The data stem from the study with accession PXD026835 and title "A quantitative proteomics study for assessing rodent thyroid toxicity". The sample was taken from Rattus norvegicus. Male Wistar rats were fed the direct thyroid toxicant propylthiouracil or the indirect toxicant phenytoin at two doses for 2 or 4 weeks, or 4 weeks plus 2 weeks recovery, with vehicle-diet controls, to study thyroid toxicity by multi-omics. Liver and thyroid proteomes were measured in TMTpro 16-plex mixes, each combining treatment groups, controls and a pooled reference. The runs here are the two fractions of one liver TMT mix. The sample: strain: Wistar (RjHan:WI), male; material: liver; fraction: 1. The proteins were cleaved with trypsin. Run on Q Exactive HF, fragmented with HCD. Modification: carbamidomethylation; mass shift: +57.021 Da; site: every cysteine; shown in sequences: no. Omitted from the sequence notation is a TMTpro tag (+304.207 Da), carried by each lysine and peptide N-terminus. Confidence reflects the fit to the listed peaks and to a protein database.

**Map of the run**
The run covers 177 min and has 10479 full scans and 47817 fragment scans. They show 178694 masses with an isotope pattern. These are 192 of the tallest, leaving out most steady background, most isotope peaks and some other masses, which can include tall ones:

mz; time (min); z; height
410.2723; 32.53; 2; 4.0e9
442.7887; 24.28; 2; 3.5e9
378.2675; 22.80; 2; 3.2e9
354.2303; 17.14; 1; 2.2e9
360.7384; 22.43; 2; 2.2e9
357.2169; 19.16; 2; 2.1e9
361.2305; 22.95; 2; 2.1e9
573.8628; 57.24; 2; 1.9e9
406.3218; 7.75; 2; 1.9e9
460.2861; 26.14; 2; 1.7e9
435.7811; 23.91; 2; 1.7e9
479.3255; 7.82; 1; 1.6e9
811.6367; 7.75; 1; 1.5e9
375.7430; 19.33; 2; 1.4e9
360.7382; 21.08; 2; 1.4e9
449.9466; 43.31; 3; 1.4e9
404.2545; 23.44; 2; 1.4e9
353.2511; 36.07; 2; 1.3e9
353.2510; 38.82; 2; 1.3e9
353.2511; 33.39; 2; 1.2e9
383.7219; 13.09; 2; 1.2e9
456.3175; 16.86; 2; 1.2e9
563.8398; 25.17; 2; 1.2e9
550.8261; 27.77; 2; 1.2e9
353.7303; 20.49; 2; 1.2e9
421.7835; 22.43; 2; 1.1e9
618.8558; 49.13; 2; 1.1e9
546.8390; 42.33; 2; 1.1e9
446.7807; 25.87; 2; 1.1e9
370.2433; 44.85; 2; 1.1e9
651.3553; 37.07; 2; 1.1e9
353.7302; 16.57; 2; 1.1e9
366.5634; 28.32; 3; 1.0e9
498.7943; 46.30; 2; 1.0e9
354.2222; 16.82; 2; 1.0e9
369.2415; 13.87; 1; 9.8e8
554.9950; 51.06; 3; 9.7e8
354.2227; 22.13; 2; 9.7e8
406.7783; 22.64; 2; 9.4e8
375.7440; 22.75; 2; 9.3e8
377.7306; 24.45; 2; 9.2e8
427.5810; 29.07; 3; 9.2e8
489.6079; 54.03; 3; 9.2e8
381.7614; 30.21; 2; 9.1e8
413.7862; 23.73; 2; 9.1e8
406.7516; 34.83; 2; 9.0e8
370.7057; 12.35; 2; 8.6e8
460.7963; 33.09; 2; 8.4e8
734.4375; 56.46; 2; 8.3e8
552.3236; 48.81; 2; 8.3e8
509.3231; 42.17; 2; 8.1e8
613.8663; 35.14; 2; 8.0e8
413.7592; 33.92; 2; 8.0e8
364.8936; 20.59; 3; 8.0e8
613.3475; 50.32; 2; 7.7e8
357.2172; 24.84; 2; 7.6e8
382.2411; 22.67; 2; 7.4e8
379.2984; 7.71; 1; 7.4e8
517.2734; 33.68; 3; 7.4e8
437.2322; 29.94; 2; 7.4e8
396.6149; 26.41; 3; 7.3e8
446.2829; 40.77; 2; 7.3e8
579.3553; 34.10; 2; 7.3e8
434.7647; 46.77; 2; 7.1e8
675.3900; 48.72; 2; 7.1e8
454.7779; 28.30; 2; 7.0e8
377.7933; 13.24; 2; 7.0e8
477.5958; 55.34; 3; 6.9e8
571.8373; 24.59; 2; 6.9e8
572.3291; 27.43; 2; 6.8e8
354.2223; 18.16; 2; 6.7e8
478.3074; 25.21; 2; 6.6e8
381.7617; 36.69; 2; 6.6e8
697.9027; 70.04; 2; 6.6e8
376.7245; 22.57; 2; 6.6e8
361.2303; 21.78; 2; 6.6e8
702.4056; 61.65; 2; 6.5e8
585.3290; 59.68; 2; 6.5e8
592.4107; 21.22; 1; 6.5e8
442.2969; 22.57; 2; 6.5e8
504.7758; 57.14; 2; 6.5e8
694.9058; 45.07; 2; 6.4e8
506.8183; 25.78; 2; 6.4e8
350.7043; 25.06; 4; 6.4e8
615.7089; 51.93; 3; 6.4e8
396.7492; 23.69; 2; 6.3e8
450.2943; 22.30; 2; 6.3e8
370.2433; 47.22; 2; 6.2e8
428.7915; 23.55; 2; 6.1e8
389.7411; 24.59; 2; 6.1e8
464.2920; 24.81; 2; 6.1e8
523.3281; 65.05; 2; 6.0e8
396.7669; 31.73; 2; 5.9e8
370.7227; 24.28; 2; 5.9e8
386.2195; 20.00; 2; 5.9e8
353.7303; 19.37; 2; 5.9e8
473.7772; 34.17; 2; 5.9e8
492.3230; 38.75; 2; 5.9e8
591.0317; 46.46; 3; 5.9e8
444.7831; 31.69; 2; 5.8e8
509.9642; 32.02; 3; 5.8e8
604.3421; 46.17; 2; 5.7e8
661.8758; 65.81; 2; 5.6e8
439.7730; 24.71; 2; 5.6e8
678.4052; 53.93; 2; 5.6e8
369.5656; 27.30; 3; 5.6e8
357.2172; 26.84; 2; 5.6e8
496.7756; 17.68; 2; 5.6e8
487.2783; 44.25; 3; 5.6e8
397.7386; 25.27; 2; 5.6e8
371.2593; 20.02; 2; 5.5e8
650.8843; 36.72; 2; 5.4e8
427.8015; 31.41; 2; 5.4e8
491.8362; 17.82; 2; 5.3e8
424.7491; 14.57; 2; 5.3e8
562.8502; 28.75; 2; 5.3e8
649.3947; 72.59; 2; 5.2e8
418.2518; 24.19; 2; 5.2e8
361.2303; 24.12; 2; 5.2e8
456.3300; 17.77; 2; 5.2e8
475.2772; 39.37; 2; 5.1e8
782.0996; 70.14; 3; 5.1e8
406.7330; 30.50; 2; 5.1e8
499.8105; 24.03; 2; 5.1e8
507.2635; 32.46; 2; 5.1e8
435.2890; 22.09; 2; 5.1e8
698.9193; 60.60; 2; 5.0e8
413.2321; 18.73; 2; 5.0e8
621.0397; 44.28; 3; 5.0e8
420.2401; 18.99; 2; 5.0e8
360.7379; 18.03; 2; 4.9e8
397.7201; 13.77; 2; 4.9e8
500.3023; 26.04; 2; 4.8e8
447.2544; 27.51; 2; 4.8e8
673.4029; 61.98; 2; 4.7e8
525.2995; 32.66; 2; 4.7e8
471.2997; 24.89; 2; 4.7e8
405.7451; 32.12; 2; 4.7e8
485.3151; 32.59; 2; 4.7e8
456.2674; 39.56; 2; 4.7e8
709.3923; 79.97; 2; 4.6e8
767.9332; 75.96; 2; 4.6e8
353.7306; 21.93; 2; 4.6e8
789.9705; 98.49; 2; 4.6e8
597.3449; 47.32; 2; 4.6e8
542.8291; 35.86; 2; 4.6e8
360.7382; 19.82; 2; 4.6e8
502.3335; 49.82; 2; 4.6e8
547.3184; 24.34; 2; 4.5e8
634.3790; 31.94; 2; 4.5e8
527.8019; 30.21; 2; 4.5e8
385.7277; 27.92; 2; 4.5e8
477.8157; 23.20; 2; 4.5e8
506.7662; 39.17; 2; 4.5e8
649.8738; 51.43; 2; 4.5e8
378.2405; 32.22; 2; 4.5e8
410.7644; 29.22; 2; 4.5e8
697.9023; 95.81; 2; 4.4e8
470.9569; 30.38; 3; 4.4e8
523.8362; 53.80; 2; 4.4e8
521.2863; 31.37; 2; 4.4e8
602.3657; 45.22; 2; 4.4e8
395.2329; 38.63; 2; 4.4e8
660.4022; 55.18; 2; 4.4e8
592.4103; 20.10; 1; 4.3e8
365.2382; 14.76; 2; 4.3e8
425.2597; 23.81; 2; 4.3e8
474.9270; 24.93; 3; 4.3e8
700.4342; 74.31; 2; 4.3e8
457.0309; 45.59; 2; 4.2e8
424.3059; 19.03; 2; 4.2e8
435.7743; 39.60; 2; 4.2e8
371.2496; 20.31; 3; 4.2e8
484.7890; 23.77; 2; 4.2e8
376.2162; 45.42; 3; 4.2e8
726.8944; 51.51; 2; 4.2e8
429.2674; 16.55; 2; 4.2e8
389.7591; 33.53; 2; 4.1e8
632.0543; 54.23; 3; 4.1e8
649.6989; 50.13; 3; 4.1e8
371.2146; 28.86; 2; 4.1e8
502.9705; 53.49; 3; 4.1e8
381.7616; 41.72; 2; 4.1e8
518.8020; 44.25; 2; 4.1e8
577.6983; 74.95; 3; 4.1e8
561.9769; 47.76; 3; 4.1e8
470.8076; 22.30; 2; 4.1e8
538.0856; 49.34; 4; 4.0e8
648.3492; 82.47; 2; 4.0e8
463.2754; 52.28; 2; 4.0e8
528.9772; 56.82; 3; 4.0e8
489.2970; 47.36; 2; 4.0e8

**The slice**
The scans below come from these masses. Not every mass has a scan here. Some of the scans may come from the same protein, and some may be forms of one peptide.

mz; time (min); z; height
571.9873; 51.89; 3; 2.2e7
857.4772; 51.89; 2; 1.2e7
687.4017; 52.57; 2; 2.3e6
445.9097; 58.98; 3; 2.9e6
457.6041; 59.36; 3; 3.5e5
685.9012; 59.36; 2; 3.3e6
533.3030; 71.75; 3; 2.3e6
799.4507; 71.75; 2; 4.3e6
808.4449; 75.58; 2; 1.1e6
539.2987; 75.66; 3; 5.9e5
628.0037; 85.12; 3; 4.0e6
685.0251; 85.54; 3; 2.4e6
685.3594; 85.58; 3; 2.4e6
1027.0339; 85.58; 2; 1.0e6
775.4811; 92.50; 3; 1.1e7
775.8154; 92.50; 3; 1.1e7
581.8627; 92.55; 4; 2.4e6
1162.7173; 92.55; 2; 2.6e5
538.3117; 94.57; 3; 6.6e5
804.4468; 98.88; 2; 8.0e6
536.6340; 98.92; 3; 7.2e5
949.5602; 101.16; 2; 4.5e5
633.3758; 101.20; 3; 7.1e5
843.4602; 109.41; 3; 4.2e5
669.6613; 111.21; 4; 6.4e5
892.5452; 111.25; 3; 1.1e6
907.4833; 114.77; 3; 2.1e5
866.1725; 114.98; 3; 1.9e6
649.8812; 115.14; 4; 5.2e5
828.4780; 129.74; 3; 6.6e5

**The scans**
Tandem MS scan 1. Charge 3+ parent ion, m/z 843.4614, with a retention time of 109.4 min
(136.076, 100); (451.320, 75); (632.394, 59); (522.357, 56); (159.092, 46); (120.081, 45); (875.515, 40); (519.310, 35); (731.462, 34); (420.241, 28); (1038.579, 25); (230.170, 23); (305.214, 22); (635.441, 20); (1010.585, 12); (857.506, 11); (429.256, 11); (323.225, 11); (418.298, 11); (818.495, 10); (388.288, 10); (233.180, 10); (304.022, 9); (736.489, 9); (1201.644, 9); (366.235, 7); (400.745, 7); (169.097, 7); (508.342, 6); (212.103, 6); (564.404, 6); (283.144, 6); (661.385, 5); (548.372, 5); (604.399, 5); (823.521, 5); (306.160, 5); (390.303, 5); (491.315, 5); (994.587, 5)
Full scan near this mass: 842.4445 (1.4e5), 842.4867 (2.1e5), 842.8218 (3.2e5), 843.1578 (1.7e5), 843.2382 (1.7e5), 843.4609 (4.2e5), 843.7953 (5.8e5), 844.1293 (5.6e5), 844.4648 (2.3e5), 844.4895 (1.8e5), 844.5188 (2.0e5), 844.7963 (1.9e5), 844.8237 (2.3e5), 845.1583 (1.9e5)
Possible peptides:
  DVLVSGYYFWGNSTLAK (0.99)
Labelled peaks: immonium F 120.081, immonium Y 136.076, immonium W 159.092, tag ion 305.214, b1 420.241, y1 451.320, a2 491.315, b2 519.310, y2 522.357, a3 604.399, b3 632.394, y3 635.441, b4 731.462, y4 736.489, b5 818.495, y5 823.521, b6-H2O 857.506, b6 875.515, y7 994.587, a7 1010.585, b7 1038.579, b8 1201.644

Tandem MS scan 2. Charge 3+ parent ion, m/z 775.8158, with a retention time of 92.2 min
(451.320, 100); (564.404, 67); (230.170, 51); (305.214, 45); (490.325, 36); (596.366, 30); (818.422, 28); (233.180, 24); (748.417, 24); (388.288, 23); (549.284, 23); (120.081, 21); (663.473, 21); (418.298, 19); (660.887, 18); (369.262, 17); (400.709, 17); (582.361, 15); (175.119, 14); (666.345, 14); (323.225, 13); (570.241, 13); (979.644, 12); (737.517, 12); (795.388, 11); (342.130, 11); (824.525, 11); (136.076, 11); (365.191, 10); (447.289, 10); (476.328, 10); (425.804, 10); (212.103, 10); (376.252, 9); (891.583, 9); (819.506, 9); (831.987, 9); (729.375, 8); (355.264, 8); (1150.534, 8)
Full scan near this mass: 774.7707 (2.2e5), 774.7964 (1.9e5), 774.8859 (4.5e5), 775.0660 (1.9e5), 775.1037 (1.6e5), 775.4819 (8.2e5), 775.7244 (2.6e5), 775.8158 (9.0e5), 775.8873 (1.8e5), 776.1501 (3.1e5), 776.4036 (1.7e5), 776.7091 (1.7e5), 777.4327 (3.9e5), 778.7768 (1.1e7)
Possible peptides:
  KLEPDELDLVLK picked at isotope +1 (0.99)
Labelled peaks: tag ion 305.214, int EPD 342.130, b1²⁺ 369.262, b2²⁺ 425.804, y1 451.320, b3²⁺ 490.325, y2 564.404, int PDELD 570.241, b5²⁺ 596.366, b6²⁺ 660.887, y3 663.473, b1 737.517, y5 891.583, b3 979.644

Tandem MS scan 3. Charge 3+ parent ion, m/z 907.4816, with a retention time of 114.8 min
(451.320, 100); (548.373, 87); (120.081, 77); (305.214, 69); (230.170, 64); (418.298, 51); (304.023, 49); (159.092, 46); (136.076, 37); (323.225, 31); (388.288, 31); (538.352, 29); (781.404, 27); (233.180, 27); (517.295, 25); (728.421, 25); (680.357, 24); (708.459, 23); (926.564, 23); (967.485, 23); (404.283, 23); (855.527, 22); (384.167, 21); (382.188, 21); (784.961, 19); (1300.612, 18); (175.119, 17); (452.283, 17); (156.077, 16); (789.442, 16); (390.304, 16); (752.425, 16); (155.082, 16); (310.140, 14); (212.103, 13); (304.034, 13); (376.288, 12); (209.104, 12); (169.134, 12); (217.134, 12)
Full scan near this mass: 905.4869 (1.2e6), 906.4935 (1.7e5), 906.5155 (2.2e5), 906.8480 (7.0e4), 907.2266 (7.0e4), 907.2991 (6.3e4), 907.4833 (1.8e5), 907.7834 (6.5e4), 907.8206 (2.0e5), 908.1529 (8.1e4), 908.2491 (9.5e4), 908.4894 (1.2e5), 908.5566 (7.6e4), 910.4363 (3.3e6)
Possible peptides:
  PDYTWFEGIPFHAFGISK (0.99)
Labelled peaks: immonium F 120.081, immonium Y 136.076, immonium W 159.092, tag ion 305.214, int PFH 382.188, y1 451.320, b2 517.295, y2 538.352, b3 680.357, y4 708.459, b4 781.404, y5 855.527, y6 926.564, b5 967.485, b8 1300.612

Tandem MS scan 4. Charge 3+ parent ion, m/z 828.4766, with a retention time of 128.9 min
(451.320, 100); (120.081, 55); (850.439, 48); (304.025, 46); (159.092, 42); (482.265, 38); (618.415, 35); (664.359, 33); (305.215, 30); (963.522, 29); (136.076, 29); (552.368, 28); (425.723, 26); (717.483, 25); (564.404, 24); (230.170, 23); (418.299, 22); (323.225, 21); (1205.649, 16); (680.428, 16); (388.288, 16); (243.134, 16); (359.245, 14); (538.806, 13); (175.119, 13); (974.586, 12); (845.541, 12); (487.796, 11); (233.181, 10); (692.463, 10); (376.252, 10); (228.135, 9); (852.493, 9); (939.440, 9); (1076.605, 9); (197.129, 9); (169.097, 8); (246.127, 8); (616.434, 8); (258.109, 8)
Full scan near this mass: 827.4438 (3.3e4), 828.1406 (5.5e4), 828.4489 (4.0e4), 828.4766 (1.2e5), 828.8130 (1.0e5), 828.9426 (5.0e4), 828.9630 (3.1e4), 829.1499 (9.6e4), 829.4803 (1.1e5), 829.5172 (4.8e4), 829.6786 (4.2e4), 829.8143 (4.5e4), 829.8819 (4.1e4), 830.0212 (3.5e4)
Possible peptides:
  SGTNWLIEIVCLIQTK (0.99)
Labelled peaks: immonium W 159.092, tag ion 305.215, y1 451.320, y2 552.368, b4 664.359, y3 680.428, b5 850.439, b6 963.522, b7 1076.605, b8 1205.649
Probable second peptide in the scan: ITVVQEVDTVEICGALK [z=3] - y2 564.404, b3 618.415, y4 692.463, b4 717.483, b5 845.541, y5 852.493, b6 974.586

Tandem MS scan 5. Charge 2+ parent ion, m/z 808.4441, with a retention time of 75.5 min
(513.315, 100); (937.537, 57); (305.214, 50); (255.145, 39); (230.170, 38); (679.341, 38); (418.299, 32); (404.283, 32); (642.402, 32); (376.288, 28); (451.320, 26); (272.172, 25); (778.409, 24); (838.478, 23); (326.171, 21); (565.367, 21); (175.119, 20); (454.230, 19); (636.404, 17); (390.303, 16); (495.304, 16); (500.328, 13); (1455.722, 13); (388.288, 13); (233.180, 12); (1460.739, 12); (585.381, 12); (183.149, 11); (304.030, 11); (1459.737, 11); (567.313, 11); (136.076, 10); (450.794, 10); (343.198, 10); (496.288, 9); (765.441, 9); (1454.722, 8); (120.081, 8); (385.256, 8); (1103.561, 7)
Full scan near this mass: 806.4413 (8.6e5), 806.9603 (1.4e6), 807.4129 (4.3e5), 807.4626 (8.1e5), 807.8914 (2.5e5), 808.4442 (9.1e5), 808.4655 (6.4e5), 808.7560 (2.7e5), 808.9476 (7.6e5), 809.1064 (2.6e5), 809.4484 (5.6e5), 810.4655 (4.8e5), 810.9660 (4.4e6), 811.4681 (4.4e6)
Possible peptides:
  VCDVPLDQLPR (0.99)
Labelled peaks: y1 175.119, y2-NH3 255.145, y2 272.172, tag ion 305.214, int PLD 326.171, a1 376.288, y3 385.256, b1 404.283, int PLDQ 454.230, y4-H2O 495.304, y4-NH3 496.288, y4 513.315, int PLDQL 567.313, b3 679.341, b4 778.409, y7 838.478

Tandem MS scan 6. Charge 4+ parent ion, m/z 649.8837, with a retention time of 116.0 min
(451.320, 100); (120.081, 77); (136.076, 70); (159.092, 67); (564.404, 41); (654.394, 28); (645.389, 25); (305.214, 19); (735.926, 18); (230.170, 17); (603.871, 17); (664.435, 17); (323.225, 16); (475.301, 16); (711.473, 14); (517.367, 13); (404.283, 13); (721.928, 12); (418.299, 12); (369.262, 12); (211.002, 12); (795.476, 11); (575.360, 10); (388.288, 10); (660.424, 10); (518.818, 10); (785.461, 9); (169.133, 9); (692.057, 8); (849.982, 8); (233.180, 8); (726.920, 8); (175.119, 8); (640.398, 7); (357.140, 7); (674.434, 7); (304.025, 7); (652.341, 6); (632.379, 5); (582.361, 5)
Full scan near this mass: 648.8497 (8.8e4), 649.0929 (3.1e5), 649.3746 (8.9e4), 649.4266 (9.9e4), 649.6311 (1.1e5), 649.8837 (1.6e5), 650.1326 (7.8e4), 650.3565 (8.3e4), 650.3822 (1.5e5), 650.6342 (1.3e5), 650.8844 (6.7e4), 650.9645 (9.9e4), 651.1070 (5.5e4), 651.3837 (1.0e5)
Possible peptides:
  KPDSLGTYVEWFLK picked at isotope +1 (0.99)
Labelled peaks: immonium F 120.081, immonium Y 136.076, immonium W 159.092, tag ion 305.214, b1²⁺ 369.262, y1 451.320, b3²⁺ 475.301, b4²⁺ 518.818, y2 564.404, b5²⁺ 575.360, b6²⁺ 603.871, b7-H2O²⁺ 645.389, b7²⁺ 654.394, y3 711.473, b8-H2O²⁺ 726.920, b8²⁺ 735.926, b9²⁺ 785.461, b10²⁺ 849.982

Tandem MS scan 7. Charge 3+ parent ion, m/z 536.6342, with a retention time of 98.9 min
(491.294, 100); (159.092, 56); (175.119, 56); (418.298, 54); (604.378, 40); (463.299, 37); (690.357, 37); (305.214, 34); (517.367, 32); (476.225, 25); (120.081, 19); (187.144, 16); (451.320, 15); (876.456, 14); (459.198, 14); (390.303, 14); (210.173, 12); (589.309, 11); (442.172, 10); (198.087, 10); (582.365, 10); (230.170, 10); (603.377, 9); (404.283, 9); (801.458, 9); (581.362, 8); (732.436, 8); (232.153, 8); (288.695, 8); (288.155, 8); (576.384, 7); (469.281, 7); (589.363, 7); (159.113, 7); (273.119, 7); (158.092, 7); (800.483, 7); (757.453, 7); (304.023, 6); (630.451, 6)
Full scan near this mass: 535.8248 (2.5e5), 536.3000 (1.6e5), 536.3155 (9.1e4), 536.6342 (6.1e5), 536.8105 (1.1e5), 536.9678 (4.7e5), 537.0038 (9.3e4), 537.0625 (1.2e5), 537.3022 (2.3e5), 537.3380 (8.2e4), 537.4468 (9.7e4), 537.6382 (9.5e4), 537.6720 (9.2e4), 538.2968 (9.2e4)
Possible peptides:
  WIQSVTIWDR (0.99)
Labelled peaks: y1-NH3 158.092, immonium W 159.092, y1 175.119, y2-NH3 273.119, int SVT 288.155, tag ion 305.214, y3-NH3 459.198, a1 463.299, y3 476.225, b1 491.294, a2 576.384, y4 589.309, b2 604.378, y5 690.357, b3 732.436, b4-H2O 801.458, y7 876.456

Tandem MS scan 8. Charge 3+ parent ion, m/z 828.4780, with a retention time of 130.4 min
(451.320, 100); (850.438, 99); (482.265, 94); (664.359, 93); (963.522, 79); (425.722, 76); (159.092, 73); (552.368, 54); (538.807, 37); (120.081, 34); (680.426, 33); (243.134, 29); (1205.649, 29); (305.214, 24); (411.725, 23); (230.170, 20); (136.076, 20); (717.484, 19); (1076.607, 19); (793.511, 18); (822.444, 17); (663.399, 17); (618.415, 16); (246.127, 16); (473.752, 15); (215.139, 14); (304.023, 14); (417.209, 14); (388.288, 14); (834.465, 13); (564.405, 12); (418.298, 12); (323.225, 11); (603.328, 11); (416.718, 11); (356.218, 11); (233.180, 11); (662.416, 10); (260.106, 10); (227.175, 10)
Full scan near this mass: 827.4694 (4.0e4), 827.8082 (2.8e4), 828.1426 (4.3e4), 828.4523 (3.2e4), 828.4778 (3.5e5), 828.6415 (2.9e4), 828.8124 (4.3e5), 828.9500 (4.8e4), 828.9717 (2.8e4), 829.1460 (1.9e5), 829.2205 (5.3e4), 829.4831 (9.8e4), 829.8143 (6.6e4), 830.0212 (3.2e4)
The same precursor as scan 4, but 2 min later. Shared peaks include that scan's b4, b5, b6, b7, b8, y1, y2 and y3.
Possible peptides:
  SGTNWLIEIVCLIQTK (0.99)
Labelled peaks: immonium W 159.092, int IE-CO 215.139, int LI 227.175, int IE 243.134, int VC 260.106, tag ion 305.214, int LIE 356.218, y1 451.320, y2 552.368, y3-H2O 662.416, y3-NH3 663.399, b4 664.359, y3 680.426, y4 793.511, a5 822.444, b5 850.438, b6 963.522, b7 1076.607, b8 1205.649

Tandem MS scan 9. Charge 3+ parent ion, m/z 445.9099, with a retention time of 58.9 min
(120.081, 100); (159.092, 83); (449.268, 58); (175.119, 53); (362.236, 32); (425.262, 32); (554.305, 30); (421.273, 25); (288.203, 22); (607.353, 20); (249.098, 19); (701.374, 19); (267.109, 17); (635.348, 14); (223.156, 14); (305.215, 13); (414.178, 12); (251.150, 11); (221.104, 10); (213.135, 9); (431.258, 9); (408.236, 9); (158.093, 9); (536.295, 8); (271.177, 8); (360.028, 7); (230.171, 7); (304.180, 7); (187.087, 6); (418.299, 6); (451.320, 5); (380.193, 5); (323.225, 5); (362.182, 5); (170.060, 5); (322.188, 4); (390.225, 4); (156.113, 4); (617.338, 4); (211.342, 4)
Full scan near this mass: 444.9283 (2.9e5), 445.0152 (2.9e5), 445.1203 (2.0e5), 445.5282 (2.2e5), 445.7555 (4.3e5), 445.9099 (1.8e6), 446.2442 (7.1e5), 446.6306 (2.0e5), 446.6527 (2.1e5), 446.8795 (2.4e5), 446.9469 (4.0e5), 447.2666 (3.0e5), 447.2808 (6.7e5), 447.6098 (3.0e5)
Possible peptides:
  GSWFEHIR (0.99)
Labelled peaks: immonium F 120.081, y1-NH3 158.093, immonium W 159.092, y1 175.119, y3²⁺ 213.135, int HI-CO 223.156, int EH-H2O 249.098, int HI 251.150, int EH 267.109, y2-NH3 271.177, y2 288.203, tag ion 305.215, int EHI-H2O 362.182, b1 362.236, int EHI 380.193, y3-NH3 408.236, int FEH 414.178, a2 421.273, y3 425.262, b2-H2O 431.258, b2 449.268, y4-H2O 536.295, y4 554.305, a3 607.353, b3-H2O 617.338, b3 635.348, y5 701.374

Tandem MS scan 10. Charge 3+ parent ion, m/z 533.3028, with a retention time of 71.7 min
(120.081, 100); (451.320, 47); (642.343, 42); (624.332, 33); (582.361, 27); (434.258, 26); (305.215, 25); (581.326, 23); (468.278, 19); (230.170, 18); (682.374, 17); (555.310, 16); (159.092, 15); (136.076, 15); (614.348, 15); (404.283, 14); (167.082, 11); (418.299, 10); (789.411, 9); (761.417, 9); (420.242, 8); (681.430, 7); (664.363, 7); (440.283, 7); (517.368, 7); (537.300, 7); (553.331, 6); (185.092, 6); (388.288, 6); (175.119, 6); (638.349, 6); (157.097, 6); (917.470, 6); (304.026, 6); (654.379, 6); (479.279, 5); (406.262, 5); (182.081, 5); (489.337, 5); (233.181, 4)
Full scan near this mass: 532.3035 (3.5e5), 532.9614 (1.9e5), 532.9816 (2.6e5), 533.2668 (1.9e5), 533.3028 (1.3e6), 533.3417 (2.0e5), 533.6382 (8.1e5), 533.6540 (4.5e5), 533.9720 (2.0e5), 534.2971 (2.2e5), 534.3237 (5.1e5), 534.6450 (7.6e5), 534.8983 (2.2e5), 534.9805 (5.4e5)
Possible peptides:
  YSSFQVMK (0.99)
Labelled peaks: immonium F 120.081, immonium Y 136.076, tag ion 305.215, a1 440.283, y1 451.320, b1 468.278, b2-H2O 537.300, b2 555.310, y2 582.361, a3 614.348, b3-H2O 624.332, b3 642.343, y3 681.430, a4 761.417, b4 789.411, b5 917.470

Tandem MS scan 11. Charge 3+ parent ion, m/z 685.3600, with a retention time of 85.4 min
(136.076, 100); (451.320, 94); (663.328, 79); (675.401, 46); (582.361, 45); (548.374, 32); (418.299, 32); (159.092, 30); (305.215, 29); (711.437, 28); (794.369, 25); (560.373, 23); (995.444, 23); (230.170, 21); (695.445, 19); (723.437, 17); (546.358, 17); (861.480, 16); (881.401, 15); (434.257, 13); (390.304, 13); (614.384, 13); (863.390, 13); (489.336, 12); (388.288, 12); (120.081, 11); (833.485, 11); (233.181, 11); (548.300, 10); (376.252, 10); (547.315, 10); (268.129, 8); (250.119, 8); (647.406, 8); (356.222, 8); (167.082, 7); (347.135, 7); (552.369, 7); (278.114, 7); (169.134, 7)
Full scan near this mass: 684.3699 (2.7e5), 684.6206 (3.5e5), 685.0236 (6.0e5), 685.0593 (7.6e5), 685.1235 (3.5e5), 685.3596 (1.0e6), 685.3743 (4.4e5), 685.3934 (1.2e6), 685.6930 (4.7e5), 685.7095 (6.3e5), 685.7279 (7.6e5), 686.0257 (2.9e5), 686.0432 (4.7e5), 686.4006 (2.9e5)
Possible peptides:
  ENDMSNYSLLMK picked at isotope +1 (0.99)
Labelled peaks: immonium Y 136.076, int NY-CO 250.119, int NY 278.114, tag ion 305.215, b1 434.257, y1 451.320, b2 548.300, y2 582.361, b3 663.328, y3 695.445, b4 794.369, b5-H2O 863.390, b5 881.401, b6 995.444

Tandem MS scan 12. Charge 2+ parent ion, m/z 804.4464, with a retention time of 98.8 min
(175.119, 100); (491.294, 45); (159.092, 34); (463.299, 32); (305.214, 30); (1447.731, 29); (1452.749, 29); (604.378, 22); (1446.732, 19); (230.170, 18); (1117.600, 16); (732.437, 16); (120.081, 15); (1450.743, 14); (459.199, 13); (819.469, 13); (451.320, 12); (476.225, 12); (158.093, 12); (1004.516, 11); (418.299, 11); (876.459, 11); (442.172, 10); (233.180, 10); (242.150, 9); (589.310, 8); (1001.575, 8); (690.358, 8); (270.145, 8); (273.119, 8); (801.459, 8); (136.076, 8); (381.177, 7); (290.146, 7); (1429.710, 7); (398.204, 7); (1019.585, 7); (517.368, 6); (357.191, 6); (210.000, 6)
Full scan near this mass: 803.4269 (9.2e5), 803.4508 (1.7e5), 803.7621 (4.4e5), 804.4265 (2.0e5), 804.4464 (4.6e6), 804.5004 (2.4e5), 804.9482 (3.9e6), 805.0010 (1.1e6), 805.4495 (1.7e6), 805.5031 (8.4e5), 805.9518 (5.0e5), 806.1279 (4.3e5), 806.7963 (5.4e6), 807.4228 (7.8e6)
Same neutral mass as scan 7, at another charge and at about the same time. The peaks in common include that scan's b1, b2, b3, y1, y3, y4, y5 and y7.
Possible peptides:
  WIQSVTIWDR (0.99)
Labelled peaks: y1-NH3 158.093, immonium W 159.092, y1 175.119, int IQ 242.150, y2-NH3 273.119, y2 290.146, tag ion 305.214, y3-NH3 459.199, a1 463.299, y3 476.225, b1 491.294, y4 589.310, b2 604.378, y5 690.358, b3 732.437, b4-H2O 801.459, b4 819.469, y7 876.459, b6-H2O 1001.575, y8 1004.516, b6 1019.585, y9 1117.600

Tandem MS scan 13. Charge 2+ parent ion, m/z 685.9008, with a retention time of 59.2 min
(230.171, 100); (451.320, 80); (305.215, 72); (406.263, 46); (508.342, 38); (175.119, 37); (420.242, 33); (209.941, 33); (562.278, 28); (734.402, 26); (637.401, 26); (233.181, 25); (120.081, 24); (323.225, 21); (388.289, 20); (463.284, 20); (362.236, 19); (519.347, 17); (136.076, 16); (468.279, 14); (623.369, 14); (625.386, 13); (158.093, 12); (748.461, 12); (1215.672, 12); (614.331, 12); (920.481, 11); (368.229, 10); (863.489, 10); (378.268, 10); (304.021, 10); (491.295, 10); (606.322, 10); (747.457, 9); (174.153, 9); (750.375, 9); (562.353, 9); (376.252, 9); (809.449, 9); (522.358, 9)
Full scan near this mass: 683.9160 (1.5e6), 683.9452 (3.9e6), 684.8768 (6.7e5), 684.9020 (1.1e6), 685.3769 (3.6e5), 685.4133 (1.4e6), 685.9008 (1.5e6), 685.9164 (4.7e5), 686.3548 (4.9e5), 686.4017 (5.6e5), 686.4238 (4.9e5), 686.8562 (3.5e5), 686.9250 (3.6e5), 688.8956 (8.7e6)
Possible peptides:
  GTVGDWK (0.95)
Labelled peaks: tag ion 305.215, b1 362.236, y1 451.320, b2 463.284, b3 562.353, y2 637.401, b5 734.402, y4 809.449, b6 920.481

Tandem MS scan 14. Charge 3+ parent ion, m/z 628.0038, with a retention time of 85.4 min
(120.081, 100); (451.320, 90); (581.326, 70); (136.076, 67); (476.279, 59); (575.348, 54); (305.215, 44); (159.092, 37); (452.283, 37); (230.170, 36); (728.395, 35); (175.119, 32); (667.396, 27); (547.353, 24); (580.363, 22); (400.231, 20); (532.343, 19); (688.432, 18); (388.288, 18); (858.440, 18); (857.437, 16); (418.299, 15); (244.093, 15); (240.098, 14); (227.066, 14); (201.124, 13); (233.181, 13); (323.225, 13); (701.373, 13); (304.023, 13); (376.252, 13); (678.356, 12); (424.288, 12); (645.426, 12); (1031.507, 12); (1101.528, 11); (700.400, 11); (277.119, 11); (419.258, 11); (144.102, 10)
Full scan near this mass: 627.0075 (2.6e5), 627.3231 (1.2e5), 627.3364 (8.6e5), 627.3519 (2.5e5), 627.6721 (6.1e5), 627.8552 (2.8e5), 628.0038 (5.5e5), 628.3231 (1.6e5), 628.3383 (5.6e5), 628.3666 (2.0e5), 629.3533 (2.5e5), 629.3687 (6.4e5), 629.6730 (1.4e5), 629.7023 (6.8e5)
Possible peptides:
  GNVLYGSWFEHIR (0.99)
Labelled peaks: immonium F 120.081, immonium Y 136.076, immonium W 159.092, y1 175.119, tag ion 305.215, b2 476.279, a3 547.353, b3 575.348, b4 688.432, y5 701.373, y8 1031.507

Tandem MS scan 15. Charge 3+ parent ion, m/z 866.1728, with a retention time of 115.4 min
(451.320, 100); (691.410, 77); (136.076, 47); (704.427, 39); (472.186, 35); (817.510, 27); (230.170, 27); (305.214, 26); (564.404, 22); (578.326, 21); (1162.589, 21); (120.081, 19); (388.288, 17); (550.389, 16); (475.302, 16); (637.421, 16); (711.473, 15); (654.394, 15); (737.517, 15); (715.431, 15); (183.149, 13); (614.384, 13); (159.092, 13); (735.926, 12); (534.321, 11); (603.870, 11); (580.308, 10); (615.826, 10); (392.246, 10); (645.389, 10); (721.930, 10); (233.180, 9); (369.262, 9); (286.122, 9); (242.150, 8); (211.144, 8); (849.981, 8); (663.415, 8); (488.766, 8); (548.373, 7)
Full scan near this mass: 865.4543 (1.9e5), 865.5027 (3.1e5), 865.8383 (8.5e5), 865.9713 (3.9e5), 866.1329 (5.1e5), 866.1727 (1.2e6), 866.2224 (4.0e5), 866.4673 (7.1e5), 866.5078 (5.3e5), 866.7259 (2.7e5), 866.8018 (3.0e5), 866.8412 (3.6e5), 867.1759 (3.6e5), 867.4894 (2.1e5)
Possible peptides:
  KPDSLGTYVEWFLK picked at isotope +1 (0.99)
Labelled peaks: immonium F 120.081, immonium Y 136.076, immonium W 159.092, tag ion 305.214, b1²⁺ 369.262, y1 451.320, b3²⁺ 475.302, y2 564.404, b6²⁺ 603.870, b7-H2O²⁺ 645.389, b7²⁺ 654.394, y3 711.473, b8²⁺ 735.926, b1 737.517, b10²⁺ 849.981

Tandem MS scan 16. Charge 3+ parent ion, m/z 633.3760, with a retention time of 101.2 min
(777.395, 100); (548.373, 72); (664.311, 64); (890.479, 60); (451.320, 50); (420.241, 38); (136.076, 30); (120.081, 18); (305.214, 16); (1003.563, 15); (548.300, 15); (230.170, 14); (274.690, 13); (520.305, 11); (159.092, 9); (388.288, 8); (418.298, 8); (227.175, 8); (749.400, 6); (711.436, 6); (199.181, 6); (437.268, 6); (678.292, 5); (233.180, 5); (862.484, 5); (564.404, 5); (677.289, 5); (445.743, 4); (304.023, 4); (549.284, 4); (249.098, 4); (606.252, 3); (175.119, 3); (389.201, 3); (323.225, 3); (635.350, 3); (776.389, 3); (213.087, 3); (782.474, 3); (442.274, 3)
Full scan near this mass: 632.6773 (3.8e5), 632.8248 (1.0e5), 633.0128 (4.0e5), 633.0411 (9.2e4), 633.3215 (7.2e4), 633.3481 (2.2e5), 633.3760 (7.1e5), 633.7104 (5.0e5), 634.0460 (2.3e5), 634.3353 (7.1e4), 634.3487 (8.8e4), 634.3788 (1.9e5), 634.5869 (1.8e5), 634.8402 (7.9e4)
Possible peptides:
  DEDLILLAYPK (0.99)
Labelled peaks: immonium Y 136.076, int LI-CO 199.181, int LI 227.175, y2²⁺ 274.690, tag ion 305.214, b1 420.241, y1 451.320, y2 548.373, b2 549.284, b3 664.311, y3 711.436, a4 749.400, b4 777.395, y4 782.474, a5 862.484, b5 890.479, b6 1003.563

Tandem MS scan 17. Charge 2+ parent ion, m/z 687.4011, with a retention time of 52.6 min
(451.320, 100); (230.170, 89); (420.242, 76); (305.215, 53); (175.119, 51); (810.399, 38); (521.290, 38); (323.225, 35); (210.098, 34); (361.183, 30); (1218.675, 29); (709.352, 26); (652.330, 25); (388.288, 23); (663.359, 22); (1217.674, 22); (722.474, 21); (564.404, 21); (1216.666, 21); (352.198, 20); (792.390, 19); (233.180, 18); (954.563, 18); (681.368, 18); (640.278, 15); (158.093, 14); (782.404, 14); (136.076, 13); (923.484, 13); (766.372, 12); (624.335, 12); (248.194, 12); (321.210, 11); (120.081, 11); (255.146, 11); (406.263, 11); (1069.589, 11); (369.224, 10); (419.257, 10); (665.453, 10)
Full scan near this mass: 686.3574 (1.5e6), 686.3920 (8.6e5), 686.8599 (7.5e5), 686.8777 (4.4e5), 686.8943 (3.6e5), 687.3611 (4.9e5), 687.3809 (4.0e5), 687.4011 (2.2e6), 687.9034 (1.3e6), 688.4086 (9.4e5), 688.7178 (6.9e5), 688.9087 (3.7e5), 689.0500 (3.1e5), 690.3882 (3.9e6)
Possible peptides:
  DTMGTIK (0.99)
Labelled peaks: tag ion 305.215, b1 420.242, y1 451.320, b2 521.290, y2 564.404, a3 624.335, b3 652.330, y3 665.453, b4 709.352, y4 722.474, a5 782.404, b5-H2O 792.390, b5 810.399, b6 923.484, y6 954.563

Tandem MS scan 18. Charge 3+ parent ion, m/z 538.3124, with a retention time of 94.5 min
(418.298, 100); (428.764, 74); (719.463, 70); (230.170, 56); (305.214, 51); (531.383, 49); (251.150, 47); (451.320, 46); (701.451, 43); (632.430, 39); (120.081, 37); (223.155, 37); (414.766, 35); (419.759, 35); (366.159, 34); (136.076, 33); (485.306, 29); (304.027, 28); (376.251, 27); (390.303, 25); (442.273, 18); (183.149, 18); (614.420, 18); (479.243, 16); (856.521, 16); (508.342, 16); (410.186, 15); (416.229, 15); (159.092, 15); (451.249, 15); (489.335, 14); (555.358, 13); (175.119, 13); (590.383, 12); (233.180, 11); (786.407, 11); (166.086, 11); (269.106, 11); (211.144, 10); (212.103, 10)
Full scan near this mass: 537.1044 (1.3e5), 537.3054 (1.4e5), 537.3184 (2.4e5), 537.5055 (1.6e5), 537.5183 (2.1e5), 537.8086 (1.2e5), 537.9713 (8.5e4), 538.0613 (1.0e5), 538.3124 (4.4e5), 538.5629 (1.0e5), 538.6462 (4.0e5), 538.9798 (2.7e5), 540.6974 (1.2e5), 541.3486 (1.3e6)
Possible peptides:
  LITSHLPMHLF (0.99)
Labelled peaks: immonium F 120.081, y1 166.086, int LP-CO 183.149, int LP 211.144, int HL-CO 223.155, int HL 251.150, int MH 269.106, tag ion 305.214, int PMH 366.159, a1 390.303, y3 416.229, b1 418.298, b5-H2O²⁺ 419.759, b5²⁺ 428.764, int HLPM 479.243, b6²⁺ 485.306, b2 531.383, b3-H2O 614.420, b3 632.430, b4-H2O 701.451, b4 719.463, b5 856.521

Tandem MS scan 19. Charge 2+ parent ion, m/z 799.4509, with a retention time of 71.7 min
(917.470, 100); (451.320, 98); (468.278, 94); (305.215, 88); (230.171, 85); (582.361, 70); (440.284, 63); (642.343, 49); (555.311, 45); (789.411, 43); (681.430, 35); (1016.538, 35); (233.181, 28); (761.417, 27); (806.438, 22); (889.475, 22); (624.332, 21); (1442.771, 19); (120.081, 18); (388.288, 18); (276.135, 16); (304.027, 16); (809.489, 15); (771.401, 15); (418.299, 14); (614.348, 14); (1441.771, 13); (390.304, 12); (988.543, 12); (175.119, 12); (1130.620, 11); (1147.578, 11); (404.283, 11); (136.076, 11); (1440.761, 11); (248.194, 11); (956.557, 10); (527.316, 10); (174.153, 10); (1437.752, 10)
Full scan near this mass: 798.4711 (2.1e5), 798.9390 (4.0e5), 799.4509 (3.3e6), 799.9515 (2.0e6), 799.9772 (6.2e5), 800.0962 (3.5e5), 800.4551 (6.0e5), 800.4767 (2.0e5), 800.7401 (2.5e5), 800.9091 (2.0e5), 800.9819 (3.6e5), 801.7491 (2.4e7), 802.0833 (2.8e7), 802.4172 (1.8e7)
Same neutral mass as scan 10, at another charge and at about the same time. Recurring here: that scan's b1, b2, b3, b4, b5, y1, y2 and y3.
Possible peptides:
  YSSFQVMK (0.99)
Labelled peaks: immonium F 120.081, immonium Y 136.076, int FQ 276.135, tag ion 305.215, a1 440.284, y1 451.320, b1 468.278, a2 527.316, b2 555.311, y2 582.361, a3 614.348, b3-H2O 624.332, b3 642.343, y3 681.430, a4 761.417, b4-H2O 771.401, b4 789.411, y4 809.489, a5 889.475, b5 917.470, y5 956.557, a6 988.543, b6 1016.538, y7 1130.620, b7 1147.578

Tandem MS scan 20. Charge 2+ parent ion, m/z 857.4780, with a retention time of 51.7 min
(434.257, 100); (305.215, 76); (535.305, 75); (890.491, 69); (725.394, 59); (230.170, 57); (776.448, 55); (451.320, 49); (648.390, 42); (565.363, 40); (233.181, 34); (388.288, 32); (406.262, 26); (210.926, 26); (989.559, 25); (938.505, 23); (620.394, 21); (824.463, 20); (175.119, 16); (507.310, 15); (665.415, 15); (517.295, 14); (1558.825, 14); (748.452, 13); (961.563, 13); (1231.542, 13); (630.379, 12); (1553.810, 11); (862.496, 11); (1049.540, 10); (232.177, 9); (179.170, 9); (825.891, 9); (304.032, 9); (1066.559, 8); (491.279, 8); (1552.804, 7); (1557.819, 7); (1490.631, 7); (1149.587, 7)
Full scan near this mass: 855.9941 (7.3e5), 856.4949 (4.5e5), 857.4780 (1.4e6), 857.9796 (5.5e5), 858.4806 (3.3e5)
Possible peptides:
  ETLQNVCNK (0.99)
Labelled peaks: tag ion 305.215, a1 406.262, b1 434.257, y1 451.320, a2 507.310, b2-H2O 517.295, b2 535.305, y2 565.363, a3 620.394, b3-H2O 630.379, b3 648.390, y3 725.394, a4 748.452, b4 776.448, y4 824.463, a5 862.496, b5 890.491, y5 938.505, a6 961.563, b6 989.559, y6-NH3 1049.540, y6 1066.559, b7 1149.587

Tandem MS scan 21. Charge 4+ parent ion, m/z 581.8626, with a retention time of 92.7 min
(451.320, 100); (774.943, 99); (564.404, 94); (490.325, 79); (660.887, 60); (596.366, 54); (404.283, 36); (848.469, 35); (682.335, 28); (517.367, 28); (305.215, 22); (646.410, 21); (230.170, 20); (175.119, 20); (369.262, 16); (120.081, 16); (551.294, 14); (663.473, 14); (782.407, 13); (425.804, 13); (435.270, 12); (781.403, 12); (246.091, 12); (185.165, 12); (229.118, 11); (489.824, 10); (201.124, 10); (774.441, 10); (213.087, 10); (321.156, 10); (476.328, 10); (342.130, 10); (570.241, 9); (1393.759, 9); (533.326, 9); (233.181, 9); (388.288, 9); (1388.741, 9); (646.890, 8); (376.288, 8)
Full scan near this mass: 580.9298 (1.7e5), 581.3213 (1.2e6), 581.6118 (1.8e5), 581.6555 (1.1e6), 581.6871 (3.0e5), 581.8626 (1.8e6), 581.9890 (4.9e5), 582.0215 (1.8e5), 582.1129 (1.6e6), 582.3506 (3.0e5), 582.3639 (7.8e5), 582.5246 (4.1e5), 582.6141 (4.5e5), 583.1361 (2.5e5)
Possible peptides:
  KLEPDELDLVLK (0.99)
Labelled peaks: int LD-CO 201.124, int PD 213.087, int LD 229.118, tag ion 305.215, int EPD 342.130, b1²⁺ 369.262, b2²⁺ 425.804, y1 451.320, b3²⁺ 490.325, y2 564.404, int PDELD 570.241, b5²⁺ 596.366, b6²⁺ 660.887, y3 663.473, b8²⁺ 774.943

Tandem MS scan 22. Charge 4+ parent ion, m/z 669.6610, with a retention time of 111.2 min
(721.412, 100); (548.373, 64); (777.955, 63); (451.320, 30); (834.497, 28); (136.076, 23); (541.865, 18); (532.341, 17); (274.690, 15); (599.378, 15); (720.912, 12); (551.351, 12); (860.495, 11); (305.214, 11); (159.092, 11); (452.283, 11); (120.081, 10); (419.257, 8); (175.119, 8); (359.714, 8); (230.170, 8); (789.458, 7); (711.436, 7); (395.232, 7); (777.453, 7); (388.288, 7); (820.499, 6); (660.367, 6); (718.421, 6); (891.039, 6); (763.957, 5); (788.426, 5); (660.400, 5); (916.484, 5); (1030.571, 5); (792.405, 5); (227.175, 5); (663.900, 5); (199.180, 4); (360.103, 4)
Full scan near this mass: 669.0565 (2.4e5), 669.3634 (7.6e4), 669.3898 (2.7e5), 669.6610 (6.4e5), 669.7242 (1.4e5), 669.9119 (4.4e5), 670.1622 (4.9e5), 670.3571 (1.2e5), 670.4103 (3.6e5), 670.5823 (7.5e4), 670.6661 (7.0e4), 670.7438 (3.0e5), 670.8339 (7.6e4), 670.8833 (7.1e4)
Compared with scan 16, this peptide measures about 777.51 Da heavier. The peaks in common include that scan's y1, y2, y2²⁺ and y3.
Possible peptides:
  FVVKDEDLILLAYPK (0.99)
Labelled peaks: immonium F 120.081, immonium Y 136.076, int LI-CO 199.180, int LI 227.175, y2²⁺ 274.690, tag ion 305.214, int DED 360.103, y1 451.320, b1 452.283, b4²⁺ 541.865, y2 548.373, b2 551.351, b5²⁺ 599.378, b6²⁺ 663.900, y3 711.436, b7²⁺ 721.412, b8²⁺ 777.955, int KDED 792.405, b9²⁺ 834.497, b10²⁺ 891.039

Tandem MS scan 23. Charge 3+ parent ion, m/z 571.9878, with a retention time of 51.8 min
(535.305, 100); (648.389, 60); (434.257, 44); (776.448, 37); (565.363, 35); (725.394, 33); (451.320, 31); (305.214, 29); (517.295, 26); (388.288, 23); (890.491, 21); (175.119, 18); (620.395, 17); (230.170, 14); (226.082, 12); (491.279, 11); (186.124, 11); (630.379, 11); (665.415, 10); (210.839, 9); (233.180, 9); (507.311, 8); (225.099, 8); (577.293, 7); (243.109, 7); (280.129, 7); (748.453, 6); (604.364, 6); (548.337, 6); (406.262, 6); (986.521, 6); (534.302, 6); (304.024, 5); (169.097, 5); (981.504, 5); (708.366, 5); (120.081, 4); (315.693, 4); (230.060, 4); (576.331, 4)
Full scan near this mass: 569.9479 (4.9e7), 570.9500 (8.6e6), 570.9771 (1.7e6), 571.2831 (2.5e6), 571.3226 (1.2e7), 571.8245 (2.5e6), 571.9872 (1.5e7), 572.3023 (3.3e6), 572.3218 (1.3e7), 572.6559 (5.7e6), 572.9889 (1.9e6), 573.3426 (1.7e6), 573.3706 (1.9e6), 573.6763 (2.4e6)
The same neutral mass as scan 20, at another charge and at about the same time. Shared peaks include that scan's b1, b2, b3, b4, b5, y1, y2 and y3.
Possible peptides:
  ETLQNVCNK (0.99)
Labelled peaks: int QN 243.109, tag ion 305.214, a1 406.262, b1 434.257, y1 451.320, a2 507.311, b2-H2O 517.295, b2 535.305, y2-NH3 548.337, y2 565.363, a3 620.395, b3-H2O 630.379, b3 648.389, y3-NH3 708.366, y3 725.394, a4 748.453, b4 776.448, b5 890.491

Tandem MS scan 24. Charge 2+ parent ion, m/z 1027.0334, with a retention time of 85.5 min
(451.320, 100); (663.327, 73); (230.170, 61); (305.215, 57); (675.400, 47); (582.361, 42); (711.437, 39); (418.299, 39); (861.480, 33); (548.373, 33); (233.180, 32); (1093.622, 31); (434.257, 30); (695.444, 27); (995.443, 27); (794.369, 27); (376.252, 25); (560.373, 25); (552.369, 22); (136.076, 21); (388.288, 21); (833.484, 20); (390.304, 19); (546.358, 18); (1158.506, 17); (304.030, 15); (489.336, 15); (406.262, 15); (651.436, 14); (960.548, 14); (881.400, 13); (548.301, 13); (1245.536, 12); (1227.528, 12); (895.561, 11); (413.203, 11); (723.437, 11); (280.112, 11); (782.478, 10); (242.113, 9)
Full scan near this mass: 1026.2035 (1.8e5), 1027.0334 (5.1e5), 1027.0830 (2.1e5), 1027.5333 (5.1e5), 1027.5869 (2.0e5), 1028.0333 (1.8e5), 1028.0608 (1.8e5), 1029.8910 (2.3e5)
Possible peptides:
  ENDMSNYSLLMK (0.99)
Labelled peaks: immonium Y 136.076, tag ion 305.215, a1 406.262, b1 434.257, y1 451.320, b2 548.301, y2 582.361, b3 663.327, y3 695.444, b4 794.369, b5 881.400, y5 895.561, b6 995.443, b7 1158.506, b8-H2O 1227.528, b8 1245.536

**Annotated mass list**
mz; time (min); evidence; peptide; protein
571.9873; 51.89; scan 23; ETLQNVCNK; Sult2a1 (or a close relative)
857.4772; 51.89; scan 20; ETLQNVCNK; Sult2a1 (or a close relative)
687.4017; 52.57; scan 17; DTMGTIK; Sult2a1 (or a close relative)
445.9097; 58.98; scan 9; GSWFEHIR; Sult2a1 (or a close relative)
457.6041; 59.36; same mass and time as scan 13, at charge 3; GTVGDWK; Sult2a1 (or a close relative)
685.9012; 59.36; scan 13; GTVGDWK; Sult2a1 (or a close relative)
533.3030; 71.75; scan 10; YSSFQVMK; Sult2a1 (or a close relative)
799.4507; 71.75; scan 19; YSSFQVMK; Sult2a1 (or a close relative)
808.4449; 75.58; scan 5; VCDVPLDQLPR; Bpgm
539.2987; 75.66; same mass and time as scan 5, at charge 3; VCDVPLDQLPR; Bpgm
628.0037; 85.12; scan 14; GNVLYGSWFEHIR; Sult2a1
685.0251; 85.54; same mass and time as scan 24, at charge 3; ENDMSNYSLLMK; Sult2a1
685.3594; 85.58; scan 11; ENDMSNYSLLMK picked at isotope +1; Sult2a1
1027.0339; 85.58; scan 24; ENDMSNYSLLMK; Sult2a1
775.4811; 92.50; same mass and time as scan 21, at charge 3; KLEPDELDLVLK; Sult2a1 (or a close relative)
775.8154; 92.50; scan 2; KLEPDELDLVLK picked at isotope +1; Sult2a1 (or a close relative)
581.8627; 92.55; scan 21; KLEPDELDLVLK; Sult2a1 (or a close relative)
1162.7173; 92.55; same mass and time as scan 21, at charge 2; KLEPDELDLVLK; Sult2a1 (or a close relative)
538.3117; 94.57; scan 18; LITSHLPMHLF; Sult2a1 (or a close relative)
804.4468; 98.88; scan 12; WIQSVTIWDR; Sult2a1 (or a close relative)
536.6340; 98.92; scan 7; WIQSVTIWDR; Sult2a1 (or a close relative)
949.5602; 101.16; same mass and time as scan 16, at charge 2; DEDLILLAYPK; Sult2a1
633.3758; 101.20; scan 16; DEDLILLAYPK; Sult2a1
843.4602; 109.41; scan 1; DVLVSGYYFWGNSTLAK; Sult2a1
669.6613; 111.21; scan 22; FVVKDEDLILLAYPK; Sult2a1
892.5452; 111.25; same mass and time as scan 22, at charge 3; FVVKDEDLILLAYPK; Sult2a1
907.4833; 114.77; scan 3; PDYTWFEGIPFHAFGISK; Sult2a1
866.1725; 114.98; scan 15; KPDSLGTYVEWFLK picked at isotope +1; Sult2a1 (or a close relative)
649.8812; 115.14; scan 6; KPDSLGTYVEWFLK picked at isotope +1; Sult2a1 (or a close relative)
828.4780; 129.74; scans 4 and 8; SGTNWLIEIVCLIQTK; Sult2a1 (or a close relative)

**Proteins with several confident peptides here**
- Scans 1, 2, 3, 4, 6, 7, 8, 9, 10, 11, 12, 13, 14, 15, 16, 17, 18, 19, 20, 21, 22, 23 and 24: 16 peptides of Sulfotransferase 2A1 (Sult2a1, P15709). These scans cover residues 2-59, 64-73, 94-104, 124-167, 189-195, 204-235 and 248-254 of its 284 residues. 10 of the peptides could also come from a close relative.